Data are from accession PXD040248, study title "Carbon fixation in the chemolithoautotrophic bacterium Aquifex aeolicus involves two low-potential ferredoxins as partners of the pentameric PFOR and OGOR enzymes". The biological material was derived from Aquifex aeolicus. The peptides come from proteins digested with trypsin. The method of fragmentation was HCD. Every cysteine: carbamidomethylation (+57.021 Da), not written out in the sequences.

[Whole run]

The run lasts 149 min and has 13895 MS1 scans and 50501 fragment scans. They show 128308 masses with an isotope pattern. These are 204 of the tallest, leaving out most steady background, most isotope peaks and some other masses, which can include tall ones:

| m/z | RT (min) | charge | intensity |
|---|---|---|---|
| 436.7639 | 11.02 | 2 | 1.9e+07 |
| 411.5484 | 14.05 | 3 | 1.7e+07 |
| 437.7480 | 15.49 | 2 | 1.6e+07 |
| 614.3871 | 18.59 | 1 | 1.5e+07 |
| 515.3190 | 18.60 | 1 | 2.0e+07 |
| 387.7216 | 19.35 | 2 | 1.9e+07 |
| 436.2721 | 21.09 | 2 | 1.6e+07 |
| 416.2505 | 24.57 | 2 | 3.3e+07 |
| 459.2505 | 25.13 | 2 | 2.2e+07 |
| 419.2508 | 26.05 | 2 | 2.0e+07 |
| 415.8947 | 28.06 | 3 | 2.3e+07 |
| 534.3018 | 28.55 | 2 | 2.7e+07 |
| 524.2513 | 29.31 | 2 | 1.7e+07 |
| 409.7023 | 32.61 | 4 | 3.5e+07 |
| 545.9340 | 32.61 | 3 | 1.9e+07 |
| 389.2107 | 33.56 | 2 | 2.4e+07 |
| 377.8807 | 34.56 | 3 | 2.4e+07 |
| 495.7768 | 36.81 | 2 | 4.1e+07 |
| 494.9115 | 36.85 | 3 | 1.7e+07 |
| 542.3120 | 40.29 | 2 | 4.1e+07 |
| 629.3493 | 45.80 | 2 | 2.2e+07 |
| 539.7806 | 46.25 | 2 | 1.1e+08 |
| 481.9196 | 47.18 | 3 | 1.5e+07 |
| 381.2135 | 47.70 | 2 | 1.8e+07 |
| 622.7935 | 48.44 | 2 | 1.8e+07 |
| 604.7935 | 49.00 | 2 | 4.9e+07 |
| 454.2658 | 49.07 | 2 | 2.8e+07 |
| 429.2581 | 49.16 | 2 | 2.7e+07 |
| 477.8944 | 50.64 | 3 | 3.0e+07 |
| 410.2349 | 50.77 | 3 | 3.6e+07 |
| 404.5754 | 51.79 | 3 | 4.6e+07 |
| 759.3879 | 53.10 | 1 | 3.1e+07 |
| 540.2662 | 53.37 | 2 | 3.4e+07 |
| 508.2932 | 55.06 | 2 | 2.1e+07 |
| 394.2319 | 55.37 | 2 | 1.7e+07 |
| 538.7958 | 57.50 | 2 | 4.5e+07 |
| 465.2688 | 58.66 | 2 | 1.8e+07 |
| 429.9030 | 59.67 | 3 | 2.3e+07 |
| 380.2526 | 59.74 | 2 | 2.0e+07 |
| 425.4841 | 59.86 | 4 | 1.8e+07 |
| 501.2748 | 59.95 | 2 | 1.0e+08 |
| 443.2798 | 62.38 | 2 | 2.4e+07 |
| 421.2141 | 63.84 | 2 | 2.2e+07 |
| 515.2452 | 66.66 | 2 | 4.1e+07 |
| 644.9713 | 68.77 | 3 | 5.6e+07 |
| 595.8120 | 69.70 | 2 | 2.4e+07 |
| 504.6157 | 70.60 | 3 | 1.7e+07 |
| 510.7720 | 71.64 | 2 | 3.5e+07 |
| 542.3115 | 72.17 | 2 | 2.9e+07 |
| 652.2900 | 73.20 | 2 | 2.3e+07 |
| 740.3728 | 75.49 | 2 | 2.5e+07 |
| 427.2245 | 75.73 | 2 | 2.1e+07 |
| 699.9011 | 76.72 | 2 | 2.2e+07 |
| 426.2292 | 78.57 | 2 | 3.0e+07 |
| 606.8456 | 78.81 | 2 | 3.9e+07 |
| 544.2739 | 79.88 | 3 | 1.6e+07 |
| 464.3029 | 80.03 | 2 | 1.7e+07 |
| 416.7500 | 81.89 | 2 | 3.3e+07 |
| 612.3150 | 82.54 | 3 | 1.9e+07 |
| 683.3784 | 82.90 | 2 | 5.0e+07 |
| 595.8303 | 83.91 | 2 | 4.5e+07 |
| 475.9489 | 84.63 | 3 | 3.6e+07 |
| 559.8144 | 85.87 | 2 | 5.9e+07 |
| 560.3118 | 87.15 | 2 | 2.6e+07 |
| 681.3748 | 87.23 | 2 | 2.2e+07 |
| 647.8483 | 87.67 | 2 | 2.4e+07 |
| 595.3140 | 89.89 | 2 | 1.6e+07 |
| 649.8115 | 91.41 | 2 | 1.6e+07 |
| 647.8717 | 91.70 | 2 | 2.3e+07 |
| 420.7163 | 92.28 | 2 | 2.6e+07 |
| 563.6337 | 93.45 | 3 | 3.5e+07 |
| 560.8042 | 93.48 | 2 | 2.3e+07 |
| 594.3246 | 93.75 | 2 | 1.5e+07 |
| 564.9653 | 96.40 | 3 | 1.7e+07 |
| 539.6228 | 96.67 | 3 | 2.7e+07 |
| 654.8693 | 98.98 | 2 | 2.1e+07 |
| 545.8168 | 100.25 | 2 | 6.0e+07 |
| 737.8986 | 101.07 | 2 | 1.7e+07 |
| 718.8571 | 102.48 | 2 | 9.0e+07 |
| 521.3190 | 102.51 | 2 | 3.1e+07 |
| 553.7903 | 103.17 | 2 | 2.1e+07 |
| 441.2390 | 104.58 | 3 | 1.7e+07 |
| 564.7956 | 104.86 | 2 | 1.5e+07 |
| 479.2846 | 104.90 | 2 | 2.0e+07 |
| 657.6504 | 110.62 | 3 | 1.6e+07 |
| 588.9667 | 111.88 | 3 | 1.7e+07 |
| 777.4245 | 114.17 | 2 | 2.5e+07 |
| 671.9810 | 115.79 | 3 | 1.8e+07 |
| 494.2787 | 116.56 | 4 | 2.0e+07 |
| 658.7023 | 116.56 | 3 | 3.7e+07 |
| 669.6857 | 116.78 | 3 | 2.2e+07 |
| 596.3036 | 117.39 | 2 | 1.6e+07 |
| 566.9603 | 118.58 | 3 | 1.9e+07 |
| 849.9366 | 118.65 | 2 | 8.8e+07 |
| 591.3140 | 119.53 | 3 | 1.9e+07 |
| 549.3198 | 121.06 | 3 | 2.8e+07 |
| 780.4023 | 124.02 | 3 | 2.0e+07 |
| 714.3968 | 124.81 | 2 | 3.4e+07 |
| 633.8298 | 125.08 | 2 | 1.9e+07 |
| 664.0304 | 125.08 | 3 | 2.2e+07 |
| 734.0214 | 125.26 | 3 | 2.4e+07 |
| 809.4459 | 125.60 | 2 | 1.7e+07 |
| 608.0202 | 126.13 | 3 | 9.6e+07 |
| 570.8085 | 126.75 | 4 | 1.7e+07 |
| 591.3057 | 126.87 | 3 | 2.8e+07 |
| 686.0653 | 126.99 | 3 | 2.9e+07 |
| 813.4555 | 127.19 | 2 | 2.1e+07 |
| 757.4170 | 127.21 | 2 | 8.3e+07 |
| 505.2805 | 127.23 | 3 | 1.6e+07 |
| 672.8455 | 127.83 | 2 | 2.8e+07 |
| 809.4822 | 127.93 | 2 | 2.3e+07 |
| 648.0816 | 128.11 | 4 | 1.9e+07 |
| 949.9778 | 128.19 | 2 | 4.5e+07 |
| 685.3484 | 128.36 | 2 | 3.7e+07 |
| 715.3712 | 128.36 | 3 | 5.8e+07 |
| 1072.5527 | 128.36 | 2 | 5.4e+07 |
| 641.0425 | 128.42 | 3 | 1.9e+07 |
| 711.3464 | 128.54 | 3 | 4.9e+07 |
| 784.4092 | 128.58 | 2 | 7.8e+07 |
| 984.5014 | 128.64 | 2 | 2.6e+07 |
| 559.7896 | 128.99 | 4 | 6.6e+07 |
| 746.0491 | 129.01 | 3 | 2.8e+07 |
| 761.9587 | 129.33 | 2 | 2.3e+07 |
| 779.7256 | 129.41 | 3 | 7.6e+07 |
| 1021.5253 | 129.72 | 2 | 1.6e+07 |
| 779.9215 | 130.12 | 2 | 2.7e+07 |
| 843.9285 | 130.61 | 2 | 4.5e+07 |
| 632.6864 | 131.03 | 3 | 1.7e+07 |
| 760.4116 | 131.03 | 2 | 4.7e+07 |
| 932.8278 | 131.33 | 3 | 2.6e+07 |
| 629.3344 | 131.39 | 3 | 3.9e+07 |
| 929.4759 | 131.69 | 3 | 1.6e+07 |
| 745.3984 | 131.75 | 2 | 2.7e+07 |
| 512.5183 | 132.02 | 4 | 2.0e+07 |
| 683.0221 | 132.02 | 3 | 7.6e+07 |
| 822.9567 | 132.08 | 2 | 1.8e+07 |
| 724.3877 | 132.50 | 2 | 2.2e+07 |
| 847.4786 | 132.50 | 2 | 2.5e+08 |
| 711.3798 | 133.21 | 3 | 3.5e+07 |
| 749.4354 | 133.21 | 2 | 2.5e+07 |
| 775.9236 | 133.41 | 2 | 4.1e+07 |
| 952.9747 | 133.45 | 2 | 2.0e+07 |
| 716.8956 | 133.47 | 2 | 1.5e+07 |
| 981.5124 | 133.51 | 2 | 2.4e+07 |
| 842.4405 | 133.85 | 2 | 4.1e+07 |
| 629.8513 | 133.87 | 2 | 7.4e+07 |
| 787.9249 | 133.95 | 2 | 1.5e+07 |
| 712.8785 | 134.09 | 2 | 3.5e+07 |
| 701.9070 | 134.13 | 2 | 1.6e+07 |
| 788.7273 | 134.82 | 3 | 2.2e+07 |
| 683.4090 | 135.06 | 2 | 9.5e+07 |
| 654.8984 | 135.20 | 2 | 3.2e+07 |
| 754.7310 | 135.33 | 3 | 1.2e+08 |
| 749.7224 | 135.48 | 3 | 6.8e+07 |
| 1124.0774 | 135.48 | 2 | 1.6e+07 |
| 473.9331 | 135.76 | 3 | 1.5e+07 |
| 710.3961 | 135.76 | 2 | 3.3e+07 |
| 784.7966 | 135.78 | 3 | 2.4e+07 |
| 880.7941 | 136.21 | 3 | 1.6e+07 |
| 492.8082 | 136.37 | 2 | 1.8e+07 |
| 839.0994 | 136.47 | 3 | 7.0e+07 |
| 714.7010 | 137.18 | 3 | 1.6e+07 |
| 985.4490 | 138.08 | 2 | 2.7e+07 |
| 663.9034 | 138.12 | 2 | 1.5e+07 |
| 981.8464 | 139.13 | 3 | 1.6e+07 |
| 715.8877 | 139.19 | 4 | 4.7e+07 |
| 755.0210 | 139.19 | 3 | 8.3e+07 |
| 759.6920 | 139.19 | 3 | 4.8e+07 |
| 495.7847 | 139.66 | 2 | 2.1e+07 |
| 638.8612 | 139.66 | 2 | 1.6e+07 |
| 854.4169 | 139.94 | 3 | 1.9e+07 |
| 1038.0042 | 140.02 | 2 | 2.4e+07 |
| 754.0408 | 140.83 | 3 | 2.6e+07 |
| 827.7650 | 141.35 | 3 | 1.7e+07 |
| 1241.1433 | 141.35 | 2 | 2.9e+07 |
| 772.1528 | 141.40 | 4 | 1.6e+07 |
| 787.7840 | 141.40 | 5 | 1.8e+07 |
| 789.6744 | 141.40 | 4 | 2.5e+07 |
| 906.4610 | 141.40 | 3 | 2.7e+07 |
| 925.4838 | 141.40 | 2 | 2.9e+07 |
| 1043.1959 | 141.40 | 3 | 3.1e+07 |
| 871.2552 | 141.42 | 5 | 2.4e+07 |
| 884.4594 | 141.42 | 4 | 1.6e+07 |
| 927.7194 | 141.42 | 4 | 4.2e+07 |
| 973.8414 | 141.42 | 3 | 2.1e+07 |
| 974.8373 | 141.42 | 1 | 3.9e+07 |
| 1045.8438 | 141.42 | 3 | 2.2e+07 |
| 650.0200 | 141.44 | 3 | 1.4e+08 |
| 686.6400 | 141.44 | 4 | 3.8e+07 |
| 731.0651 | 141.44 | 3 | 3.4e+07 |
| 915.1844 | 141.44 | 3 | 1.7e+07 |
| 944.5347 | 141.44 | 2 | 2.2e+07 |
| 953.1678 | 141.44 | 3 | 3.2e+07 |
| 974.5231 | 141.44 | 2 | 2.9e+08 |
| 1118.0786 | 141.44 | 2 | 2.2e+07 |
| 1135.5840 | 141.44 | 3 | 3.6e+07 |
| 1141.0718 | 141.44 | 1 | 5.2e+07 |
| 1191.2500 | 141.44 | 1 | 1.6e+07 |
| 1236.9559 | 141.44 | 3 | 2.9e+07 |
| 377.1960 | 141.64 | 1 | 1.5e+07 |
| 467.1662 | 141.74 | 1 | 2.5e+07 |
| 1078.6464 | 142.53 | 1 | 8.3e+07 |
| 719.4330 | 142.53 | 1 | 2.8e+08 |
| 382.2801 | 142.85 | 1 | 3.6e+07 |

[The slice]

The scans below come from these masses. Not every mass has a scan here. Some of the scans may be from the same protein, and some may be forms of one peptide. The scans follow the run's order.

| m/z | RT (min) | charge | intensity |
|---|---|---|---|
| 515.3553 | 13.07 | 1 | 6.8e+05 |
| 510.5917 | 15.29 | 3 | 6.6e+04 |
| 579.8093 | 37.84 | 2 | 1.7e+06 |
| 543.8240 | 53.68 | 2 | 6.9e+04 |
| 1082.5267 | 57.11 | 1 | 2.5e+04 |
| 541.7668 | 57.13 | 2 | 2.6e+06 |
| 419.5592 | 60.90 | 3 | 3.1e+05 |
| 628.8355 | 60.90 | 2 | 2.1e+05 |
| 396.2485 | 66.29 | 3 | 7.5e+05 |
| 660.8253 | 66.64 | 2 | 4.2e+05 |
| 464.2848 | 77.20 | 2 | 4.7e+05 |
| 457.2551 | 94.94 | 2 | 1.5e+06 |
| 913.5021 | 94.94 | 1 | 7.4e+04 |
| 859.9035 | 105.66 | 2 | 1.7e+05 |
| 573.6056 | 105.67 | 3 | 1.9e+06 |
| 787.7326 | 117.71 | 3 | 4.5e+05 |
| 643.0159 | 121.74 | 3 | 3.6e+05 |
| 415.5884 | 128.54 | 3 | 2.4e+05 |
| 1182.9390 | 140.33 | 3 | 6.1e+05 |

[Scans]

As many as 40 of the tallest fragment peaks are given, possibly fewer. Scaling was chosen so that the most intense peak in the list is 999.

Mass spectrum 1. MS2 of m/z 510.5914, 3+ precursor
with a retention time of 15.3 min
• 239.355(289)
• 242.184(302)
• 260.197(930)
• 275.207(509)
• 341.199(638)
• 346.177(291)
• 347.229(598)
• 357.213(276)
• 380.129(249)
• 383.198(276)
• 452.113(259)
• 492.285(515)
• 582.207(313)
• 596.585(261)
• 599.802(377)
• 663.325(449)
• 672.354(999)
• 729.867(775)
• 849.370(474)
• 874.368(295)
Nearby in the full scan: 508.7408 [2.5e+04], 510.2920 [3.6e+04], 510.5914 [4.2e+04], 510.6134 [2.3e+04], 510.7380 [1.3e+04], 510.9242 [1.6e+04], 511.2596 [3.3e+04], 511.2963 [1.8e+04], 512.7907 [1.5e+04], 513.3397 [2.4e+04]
Proposed peptides: no peptide assigned

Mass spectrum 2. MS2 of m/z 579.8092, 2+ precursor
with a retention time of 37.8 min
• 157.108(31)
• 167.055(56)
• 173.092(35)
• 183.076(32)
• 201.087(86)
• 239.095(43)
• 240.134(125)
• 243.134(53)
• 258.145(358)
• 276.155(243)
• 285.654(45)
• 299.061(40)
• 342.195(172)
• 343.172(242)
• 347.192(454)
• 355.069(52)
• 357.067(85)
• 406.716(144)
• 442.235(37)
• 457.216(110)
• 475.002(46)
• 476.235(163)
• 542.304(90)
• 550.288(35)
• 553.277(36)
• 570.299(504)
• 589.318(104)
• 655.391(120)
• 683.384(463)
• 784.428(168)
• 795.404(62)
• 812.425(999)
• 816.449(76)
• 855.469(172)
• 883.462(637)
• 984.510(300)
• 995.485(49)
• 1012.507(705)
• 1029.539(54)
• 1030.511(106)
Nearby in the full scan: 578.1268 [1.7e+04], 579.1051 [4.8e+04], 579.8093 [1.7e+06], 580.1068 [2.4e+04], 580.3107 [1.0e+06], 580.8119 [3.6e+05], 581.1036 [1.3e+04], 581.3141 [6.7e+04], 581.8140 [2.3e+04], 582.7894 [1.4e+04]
Proposed peptides: {"RADNILEAEK": "99%"}
Interpreted peaks:
internal-EA-CO	173.092
internal-EA-H2O	183.076
internal-EA	201.087
internal-LE	243.134
y2-H2O	258.145
y2	276.155
b5(2+)	285.654
b6(2+)	342.195
b3	343.172
y3	347.192
b7(2+)	406.716
b8(2+)	442.235
b4	457.216
y4	476.235
a5	542.304
b5-NH3	553.277
b5	570.299
y5	589.318
a6	655.391
b6	683.384
a7	784.428
b7-NH3	795.404
b7	812.425
y7	816.449
a8	855.469
b8	883.462
a9	984.510
b9-NH3	995.485
b9	1012.507

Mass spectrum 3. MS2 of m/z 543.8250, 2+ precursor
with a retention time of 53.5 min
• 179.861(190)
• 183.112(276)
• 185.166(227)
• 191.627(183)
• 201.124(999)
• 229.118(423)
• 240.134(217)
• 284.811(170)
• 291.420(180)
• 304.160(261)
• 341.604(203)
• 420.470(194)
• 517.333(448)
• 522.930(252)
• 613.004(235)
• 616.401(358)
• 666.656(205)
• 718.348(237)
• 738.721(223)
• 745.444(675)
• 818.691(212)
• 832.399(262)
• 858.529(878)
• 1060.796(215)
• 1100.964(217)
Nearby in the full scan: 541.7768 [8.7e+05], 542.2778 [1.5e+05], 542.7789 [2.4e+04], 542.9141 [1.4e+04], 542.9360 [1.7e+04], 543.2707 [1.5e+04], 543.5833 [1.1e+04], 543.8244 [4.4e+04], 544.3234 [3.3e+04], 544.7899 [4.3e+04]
Proposed peptides: {"EVIEVLKEK": "99%"}
Interpreted peaks:
a2	201.124
b2	229.118
y4	517.333
y5	616.401
y6	745.444
y7	858.529

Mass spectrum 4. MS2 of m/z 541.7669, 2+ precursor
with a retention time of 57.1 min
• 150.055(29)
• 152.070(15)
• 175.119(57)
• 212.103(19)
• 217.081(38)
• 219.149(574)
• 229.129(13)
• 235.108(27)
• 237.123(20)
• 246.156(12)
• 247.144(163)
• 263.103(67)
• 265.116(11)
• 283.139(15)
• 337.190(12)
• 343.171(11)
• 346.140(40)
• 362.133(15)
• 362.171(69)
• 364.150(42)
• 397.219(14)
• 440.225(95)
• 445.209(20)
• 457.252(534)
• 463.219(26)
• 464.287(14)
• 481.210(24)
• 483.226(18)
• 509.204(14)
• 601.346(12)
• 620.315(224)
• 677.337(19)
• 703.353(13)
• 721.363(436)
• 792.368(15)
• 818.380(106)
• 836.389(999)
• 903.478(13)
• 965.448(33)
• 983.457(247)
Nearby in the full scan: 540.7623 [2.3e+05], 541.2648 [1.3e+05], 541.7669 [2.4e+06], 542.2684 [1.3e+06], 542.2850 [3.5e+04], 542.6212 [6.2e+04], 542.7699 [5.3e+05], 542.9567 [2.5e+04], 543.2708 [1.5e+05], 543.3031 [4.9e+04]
Proposed peptides: {"VFDTYPNAR": "99%"}
Interpreted peaks:
y1	175.119
internal-PN	212.103
internal-DT	217.081
a2	219.149
y4(2+)	229.129
internal-FD-CO	235.108
internal-TY-CO	237.123
y2	246.156
b2	247.144
internal-FD	263.103
internal-TY	265.116
internal-PNA	283.139
y3-NH3	343.171
internal-FDT-H2O	346.140
b3	362.171
internal-FDT	364.150
y4-NH3	440.225
b4-H2O	445.209
y4	457.252
b4	463.219
y8-H2O(2+)	483.226
y5	620.315
y6-H2O	703.353
y6	721.363
y7-H2O	818.380
y7	836.389
y8-H2O	965.448
y8	983.457

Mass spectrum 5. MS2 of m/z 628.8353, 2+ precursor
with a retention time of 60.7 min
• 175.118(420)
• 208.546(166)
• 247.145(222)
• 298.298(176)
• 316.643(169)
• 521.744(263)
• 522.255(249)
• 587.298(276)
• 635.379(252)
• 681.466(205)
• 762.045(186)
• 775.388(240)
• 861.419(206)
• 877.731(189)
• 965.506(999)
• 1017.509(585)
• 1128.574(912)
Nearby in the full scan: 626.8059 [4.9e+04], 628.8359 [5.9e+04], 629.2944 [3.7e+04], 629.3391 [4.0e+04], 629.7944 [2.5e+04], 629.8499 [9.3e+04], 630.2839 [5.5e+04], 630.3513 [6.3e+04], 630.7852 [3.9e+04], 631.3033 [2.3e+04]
Proposed peptides: {"KYSDQFIVTR": "90%"}
Interpreted peaks:
y1	175.118
y5	635.379
y8	965.506
y9	1128.574

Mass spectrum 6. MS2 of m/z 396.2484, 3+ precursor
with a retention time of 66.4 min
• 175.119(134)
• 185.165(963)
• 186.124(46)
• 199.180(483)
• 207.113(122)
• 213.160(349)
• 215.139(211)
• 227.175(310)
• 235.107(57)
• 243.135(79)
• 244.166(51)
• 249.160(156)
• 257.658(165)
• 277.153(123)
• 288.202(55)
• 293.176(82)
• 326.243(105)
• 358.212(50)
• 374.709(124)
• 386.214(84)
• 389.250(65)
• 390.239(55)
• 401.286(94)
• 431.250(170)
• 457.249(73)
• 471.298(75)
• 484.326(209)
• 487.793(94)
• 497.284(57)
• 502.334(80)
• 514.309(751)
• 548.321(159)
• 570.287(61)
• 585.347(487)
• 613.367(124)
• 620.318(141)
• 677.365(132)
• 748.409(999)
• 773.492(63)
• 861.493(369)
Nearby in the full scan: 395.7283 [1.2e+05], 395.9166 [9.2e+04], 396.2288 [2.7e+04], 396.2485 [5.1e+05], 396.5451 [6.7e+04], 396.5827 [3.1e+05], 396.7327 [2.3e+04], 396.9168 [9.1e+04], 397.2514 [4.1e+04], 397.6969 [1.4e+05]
Proposed peptides: {"LVILYAPNRK": "99%"}
Interpreted peaks:
a2	185.165
internal-IL-CO	199.180
internal-YA-CO	207.113
b2	213.160
internal-IL	227.175
internal-YA	235.107
internal-LY-CO	249.160
y4(2+)	257.658
internal-LY	277.153
y5(2+)	293.176
b3	326.243
y6(2+)	374.709
internal-ILY	390.239
y7(2+)	431.250
y8(2+)	487.793
y4-NH3	497.284
y4	514.309
y5	585.347
y6	748.409
y7	861.493

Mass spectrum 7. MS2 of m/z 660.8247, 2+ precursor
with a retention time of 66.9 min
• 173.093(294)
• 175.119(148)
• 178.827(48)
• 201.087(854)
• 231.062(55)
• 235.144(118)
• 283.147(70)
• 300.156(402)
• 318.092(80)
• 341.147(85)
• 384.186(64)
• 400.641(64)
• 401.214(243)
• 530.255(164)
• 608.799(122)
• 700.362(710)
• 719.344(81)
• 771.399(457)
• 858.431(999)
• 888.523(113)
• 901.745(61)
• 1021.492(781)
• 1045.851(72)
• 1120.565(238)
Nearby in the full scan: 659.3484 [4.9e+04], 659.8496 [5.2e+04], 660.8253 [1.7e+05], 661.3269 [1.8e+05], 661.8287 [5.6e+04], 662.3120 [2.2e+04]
Proposed peptides: {"AEVYSAGLEPER": "99%"}
Interpreted peaks:
a2	173.093
y1	175.119
b2	201.087
b3	300.156
y3-NH3	384.186
y3	401.214
y4	530.255
y6	700.362
y7	771.399
y8	858.431
y9	1021.492
y10	1120.565

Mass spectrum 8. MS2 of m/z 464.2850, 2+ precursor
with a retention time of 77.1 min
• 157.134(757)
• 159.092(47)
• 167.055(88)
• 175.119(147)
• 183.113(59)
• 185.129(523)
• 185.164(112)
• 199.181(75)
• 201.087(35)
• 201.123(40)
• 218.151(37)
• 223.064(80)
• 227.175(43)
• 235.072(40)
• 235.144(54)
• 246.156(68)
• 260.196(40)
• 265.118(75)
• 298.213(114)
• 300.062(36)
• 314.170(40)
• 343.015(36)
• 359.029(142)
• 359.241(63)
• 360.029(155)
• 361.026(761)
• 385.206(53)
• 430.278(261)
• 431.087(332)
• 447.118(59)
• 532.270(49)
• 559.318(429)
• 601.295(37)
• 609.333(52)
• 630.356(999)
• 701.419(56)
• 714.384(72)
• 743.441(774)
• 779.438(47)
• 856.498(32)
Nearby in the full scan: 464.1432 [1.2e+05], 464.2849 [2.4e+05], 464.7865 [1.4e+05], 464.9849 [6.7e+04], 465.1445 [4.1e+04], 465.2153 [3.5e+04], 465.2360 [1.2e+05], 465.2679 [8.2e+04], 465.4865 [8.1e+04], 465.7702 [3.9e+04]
Proposed peptides: {"ALLAEAIAR": "99%"}
Interpreted peaks:
a2	157.134
y1	175.119
b2	185.129
internal-LL-CO	199.181
internal-AE	201.087
internal-LL	227.175
y2	246.156
b3	298.213
internal-LAE	314.170
y3	359.241
internal-LAEA	385.206
y4	430.278
y5	559.318
y6	630.356
y7	743.441

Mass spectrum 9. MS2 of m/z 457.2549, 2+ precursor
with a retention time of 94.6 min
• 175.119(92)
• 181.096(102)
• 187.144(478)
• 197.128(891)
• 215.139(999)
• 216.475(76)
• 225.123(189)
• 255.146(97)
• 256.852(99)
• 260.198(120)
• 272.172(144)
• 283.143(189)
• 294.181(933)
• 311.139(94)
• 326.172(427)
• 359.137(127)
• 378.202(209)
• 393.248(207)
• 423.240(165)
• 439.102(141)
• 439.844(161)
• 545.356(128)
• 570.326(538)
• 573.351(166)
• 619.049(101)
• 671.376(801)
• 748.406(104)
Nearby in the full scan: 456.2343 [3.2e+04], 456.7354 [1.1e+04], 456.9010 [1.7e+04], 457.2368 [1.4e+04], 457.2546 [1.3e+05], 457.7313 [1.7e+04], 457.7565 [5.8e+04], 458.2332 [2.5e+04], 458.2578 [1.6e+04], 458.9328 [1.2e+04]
Proposed peptides: {"EITLYFK": "95%"}
Interpreted peaks:
a2	215.139
b2-H2O	225.123
internal-YF-CO	283.143
y2	294.181
internal-YF	311.139
b3-H2O	326.172
internal-TLY	378.202
y4	570.326
y5	671.376

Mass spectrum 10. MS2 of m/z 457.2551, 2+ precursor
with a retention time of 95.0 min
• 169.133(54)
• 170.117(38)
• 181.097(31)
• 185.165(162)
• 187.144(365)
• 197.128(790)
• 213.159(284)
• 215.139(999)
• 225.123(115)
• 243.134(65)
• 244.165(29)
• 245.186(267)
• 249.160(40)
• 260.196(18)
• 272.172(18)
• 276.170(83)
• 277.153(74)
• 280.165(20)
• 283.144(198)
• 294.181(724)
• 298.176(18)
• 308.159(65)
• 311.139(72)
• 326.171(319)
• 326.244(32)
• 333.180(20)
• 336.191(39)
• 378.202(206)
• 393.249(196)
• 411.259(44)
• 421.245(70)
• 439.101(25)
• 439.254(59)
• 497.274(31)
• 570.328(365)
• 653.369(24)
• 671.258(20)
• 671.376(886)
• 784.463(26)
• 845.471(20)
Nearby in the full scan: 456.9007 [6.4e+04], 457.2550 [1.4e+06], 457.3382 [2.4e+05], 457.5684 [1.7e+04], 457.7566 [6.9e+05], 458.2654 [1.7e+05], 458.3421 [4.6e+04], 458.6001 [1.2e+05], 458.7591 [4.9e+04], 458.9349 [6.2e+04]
The same precursor as scan 9 and at about the same time. The peaks in common include that scan's y2, y4 and y5.
Proposed peptides: {"EITLYFK": "99%"}
Interpreted peaks:
a2	215.139
b2-H2O	225.123
b2	243.134
y2-H2O	276.170
y2-NH3	277.153
internal-YF-CO	283.144
y2	294.181
internal-YF	311.139
b3-H2O	326.171
y5(2+)	336.191
internal-TLY	378.202
b4-H2O	439.254
y4	570.328
y5-H2O	653.369
y5	671.376
y6	784.463

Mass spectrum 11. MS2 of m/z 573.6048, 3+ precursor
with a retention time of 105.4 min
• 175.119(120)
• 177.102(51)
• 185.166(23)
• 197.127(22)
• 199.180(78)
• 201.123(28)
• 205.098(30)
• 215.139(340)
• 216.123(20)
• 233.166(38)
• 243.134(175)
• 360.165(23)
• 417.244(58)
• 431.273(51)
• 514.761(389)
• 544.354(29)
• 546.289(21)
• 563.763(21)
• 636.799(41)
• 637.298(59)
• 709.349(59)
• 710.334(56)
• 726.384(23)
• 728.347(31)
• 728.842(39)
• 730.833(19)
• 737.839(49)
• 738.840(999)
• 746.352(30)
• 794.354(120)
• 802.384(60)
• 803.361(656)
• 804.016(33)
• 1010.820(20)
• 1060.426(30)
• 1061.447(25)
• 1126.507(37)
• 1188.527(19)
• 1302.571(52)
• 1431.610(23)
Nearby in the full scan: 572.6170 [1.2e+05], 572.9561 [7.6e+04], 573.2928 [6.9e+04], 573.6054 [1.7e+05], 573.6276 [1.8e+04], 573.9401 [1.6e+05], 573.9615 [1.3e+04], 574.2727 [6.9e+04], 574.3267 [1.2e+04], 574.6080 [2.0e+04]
Proposed peptides: {"IEGFEDYRYELER": "99%"}
Interpreted peaks:
y1	175.119
internal-GF-CO	177.102
internal-GF	205.098
a2	215.139
b2	243.134
y3	417.244
y7(2+)	514.761
y4	546.289
y8-NH3(2+)	563.763
y9(2+)	636.799
y9(2+)+i	637.298
y5	709.349
y10(2+)	710.334
y11(2+)	738.840
y12-H2O(2+)	794.354
y12(2+)	803.361
y8-NH3	1126.507
b10	1302.571

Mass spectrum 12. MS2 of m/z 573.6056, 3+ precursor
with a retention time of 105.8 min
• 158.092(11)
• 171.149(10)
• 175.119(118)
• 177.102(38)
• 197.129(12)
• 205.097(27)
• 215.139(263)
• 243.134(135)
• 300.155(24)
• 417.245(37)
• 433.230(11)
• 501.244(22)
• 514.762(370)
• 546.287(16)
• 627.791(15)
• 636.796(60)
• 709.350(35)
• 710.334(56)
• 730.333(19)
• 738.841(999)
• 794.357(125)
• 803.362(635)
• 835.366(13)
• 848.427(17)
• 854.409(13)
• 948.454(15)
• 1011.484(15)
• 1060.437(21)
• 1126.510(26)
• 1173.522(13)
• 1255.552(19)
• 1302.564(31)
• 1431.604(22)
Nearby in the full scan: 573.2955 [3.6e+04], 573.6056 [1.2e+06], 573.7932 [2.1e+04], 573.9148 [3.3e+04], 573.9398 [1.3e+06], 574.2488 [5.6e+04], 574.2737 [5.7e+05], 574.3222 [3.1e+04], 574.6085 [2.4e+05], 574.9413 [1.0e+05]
Same precursor as scan 11 and at about the same time. Shared peaks include that scan's y3, y4, y5, y7(2+), y9(2+), y10(2+), y11(2+) and y12(2+).
Proposed peptides: {"IEGFEDYRYELER": "99%"}
Interpreted peaks:
y1-NH3	158.092
y1	175.119
internal-GF-CO	177.102
internal-GF	205.097
a2	215.139
b2	243.134
b3	300.155
y3	417.245
y6(2+)	433.230
y7(2+)	514.762
y4	546.287
y9-H2O(2+)	627.791
y9(2+)	636.796
y5	709.350
y10(2+)	710.334
y11-NH3(2+)	730.333
y11(2+)	738.841
y12-H2O(2+)	794.357
y12(2+)	803.362
y6-NH3	848.427
y7-NH3	1011.484
y8-NH3	1126.510
b9	1173.522
y9-NH3	1255.552
b10	1302.564

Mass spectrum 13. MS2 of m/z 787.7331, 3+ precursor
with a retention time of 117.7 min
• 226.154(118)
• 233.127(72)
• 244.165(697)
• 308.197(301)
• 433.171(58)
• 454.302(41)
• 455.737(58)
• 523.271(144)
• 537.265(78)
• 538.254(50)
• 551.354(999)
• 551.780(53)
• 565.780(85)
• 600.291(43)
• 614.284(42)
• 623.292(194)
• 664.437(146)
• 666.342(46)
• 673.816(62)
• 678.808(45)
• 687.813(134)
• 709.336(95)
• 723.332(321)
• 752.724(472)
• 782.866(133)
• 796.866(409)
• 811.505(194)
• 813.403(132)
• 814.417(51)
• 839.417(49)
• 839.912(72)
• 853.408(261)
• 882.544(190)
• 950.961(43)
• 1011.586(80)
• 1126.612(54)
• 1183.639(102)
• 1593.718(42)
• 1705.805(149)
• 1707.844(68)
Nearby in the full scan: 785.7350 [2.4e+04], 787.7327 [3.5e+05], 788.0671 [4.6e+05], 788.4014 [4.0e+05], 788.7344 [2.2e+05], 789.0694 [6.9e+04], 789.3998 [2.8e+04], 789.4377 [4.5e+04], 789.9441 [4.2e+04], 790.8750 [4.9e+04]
Proposed peptides: {"VFDTYPNARYIAEFGVGTNPK selected as M+2": "35%"}
Interpreted peaks:
y2-H2O	226.154
y2	244.165
b10(2+)	614.284
b6	723.332
b17(2+)	950.961

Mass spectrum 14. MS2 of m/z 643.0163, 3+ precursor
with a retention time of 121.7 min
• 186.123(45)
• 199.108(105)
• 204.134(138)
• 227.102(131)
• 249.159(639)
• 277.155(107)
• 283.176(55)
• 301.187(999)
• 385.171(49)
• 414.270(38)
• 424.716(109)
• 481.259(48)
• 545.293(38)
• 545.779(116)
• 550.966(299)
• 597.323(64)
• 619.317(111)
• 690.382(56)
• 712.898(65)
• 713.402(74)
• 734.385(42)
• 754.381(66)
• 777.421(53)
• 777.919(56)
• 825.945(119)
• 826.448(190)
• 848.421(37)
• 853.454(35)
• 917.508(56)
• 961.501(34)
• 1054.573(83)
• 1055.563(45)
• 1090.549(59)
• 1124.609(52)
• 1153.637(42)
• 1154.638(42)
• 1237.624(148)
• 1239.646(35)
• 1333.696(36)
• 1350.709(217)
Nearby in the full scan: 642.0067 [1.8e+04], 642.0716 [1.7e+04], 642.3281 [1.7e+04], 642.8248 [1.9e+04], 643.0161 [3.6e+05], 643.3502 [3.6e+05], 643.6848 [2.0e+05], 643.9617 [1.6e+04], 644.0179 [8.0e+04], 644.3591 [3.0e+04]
Proposed peptides: {"YIPEGTIVHNIEFIPGK": "99%"}
Interpreted peaks:
y2-H2O	186.123
internal-PE-CO	199.108
y2	204.134
internal-PE	227.102
a2	249.159
b2	277.155
y3-H2O	283.176
y3	301.187
internal-PEGT	385.171
y4	414.270
y15(3+)	550.966
internal-PEGTIV	597.323
y6	690.382
y13(2+)	712.898
y13(2+)+i	713.402
y14(2+)	777.421
y14(2+)+i	777.919
y15(2+)	825.945
y15(2+)+i	826.448
b15-H2O(2+)	853.454
y8	917.508
y9	1054.573
y10	1153.637
y10+i	1154.638

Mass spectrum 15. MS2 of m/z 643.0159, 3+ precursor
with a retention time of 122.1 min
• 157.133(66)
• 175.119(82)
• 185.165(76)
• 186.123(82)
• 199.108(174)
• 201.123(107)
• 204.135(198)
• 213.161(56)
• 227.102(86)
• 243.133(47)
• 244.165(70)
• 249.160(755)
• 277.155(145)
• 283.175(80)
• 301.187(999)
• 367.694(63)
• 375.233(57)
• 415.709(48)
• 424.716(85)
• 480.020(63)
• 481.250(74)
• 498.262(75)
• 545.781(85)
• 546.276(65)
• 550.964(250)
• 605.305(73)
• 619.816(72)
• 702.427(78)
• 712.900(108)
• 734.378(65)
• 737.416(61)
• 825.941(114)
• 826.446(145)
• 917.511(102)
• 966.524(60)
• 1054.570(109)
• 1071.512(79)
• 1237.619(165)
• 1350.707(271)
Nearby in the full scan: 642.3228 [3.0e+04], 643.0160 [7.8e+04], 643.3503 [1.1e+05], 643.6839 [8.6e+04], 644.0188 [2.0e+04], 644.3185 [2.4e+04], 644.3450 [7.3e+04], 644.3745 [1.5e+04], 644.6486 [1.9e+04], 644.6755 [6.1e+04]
The same precursor as scan 14 and at about the same time. The peaks in common include scan 14's b2, y2, y3, y8, y9, y13(2+), y15(2+) and y15(3+).
Proposed peptides: {"YIPEGTIVHNIEFIPGK": "90%"}
Interpreted peaks:
internal-IV-CO	185.165
y2-H2O	186.123
internal-PE-CO	199.108
y2	204.135
internal-IV	213.161
internal-PE	227.102
internal-IE	243.133
a2	249.160
b2	277.155
y3-H2O	283.175
y3	301.187
y15(3+)	550.964
y13(2+)	712.900
y15(2+)	825.941
y15(2+)+i	826.446
y8	917.511
y9	1054.570

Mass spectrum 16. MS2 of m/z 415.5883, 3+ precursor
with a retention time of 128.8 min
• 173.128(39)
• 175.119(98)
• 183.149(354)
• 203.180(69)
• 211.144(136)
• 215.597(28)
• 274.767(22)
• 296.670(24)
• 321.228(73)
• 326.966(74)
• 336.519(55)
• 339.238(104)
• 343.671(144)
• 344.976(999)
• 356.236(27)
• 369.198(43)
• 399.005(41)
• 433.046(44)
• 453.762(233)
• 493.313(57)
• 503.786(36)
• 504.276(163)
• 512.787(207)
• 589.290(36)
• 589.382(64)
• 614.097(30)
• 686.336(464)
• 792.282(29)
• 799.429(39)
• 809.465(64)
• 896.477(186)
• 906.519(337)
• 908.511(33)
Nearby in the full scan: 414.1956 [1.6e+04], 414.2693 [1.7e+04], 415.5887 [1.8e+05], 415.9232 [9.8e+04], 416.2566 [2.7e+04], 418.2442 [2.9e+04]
Proposed peptides: unidentified

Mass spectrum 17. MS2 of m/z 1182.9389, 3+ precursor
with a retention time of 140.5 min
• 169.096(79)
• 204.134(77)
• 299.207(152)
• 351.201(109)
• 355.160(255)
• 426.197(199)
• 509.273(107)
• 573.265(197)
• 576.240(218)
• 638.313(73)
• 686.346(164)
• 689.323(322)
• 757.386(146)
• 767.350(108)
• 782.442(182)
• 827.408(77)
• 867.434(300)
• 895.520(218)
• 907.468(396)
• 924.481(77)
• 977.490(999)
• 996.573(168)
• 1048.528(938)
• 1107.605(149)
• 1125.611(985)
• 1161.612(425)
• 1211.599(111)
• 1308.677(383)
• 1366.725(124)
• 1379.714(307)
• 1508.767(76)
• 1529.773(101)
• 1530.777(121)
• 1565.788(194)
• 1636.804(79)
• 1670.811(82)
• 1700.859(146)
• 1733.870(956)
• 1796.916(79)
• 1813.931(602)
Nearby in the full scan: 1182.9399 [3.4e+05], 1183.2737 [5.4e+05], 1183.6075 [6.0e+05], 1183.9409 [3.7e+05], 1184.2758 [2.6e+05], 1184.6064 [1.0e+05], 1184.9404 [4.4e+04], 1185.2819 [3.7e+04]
Proposed peptides: {"KGIPDTGLLTEPGSYGNLPAGEAFIAPIEESAFGK": "99%"}
Interpreted peaks:
b2-NH3	169.096
y2	204.134
b3	299.207
y3	351.201
internal-PAGE	355.160
internal-PAGEA	426.197
y5	509.273
internal-PAGEAF	573.265
internal-PGSYGN	576.240
y6	638.313
y7	767.350
b8	782.442
y17(2+)	867.434
b9	895.520
b18(2+)	907.468
y9	977.490
b10	996.573
y10	1048.528
b11-H2O	1107.605
b11	1125.611
y11	1161.612
y24(2+)	1211.599
y12	1308.677
b14	1366.725
y13	1379.714
y14	1508.767
b15	1529.773
b15+i	1530.777
y15	1565.788
y16	1636.804
b17	1700.859
y17	1733.870
b18-NH3	1796.916
b18	1813.931

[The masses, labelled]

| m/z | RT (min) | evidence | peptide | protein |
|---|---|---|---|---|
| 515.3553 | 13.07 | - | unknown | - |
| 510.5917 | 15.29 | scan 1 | unknown | - |
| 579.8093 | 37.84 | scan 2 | RADNILEAEK | Uncharacterized protein (O66782) |
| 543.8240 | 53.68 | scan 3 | EVIEVLKEK | Phosphotyrosine protein phosphatase I domain-containing protein (O66881) |
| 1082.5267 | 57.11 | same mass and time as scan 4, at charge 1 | VFDTYPNAR | Uncharacterized protein (O66782) |
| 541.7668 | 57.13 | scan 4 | VFDTYPNAR | Uncharacterized protein (O66782) |
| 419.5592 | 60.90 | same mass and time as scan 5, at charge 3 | KYSDQFIVTR | rplB |
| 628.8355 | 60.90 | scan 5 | KYSDQFIVTR | rplB |
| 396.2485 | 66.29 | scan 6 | LVILYAPNRK | Uncharacterized protein (O66782) |
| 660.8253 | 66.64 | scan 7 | AEVYSAGLEPER | Phosphotyrosine protein phosphatase I domain-containing protein (O66881) |
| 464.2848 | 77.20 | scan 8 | ALLAEAIAR | Phosphotyrosine protein phosphatase I domain-containing protein (O66881) |
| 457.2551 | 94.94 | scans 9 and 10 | EITLYFK | Uncharacterized protein (O66782) |
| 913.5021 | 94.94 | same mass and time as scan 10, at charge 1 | EITLYFK | Uncharacterized protein (O66782) |
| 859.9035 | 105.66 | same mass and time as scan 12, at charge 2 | IEGFEDYRYELER | Uncharacterized protein (O66782) |
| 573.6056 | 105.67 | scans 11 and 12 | IEGFEDYRYELER | Uncharacterized protein (O66782) |
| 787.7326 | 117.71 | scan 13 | VFDTYPNARYIAEFGVGTNPK selected as M+2 (only a guess) | Uncharacterized protein (O66782), if the peptide is right |
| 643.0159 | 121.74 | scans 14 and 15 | YIPEGTIVHNIEFIPGK | rplB |
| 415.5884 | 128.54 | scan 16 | unknown | - |
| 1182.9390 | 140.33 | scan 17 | KGIPDTGLLTEPGSYGNLPAGEAFIAPIEESAFGK | Uncharacterized protein (O66782) |

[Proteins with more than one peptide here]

- Scans 2, 4, 6, 9, 10, 11, 12 and 17: 6 peptides of Uncharacterized protein (aq_492, O66782). These scans cover residues 200-244, 248-254, 261-282 and 297-306 of its 312 residues. Scan 13 may belong here too.
- Scans 3, 7 and 8: 3 peptides of Phosphotyrosine protein phosphatase I domain-containing protein (aq_635, O66881). These scans cover residues 14-22, 32-43 and 48-56 of its 142 residues.
- Scans 5, 14 and 15: 2 peptides of Large ribosomal subunit protein uL2 (rplB, O66434). These scans cover residues 159-175 and 289-298 of its 304 residues.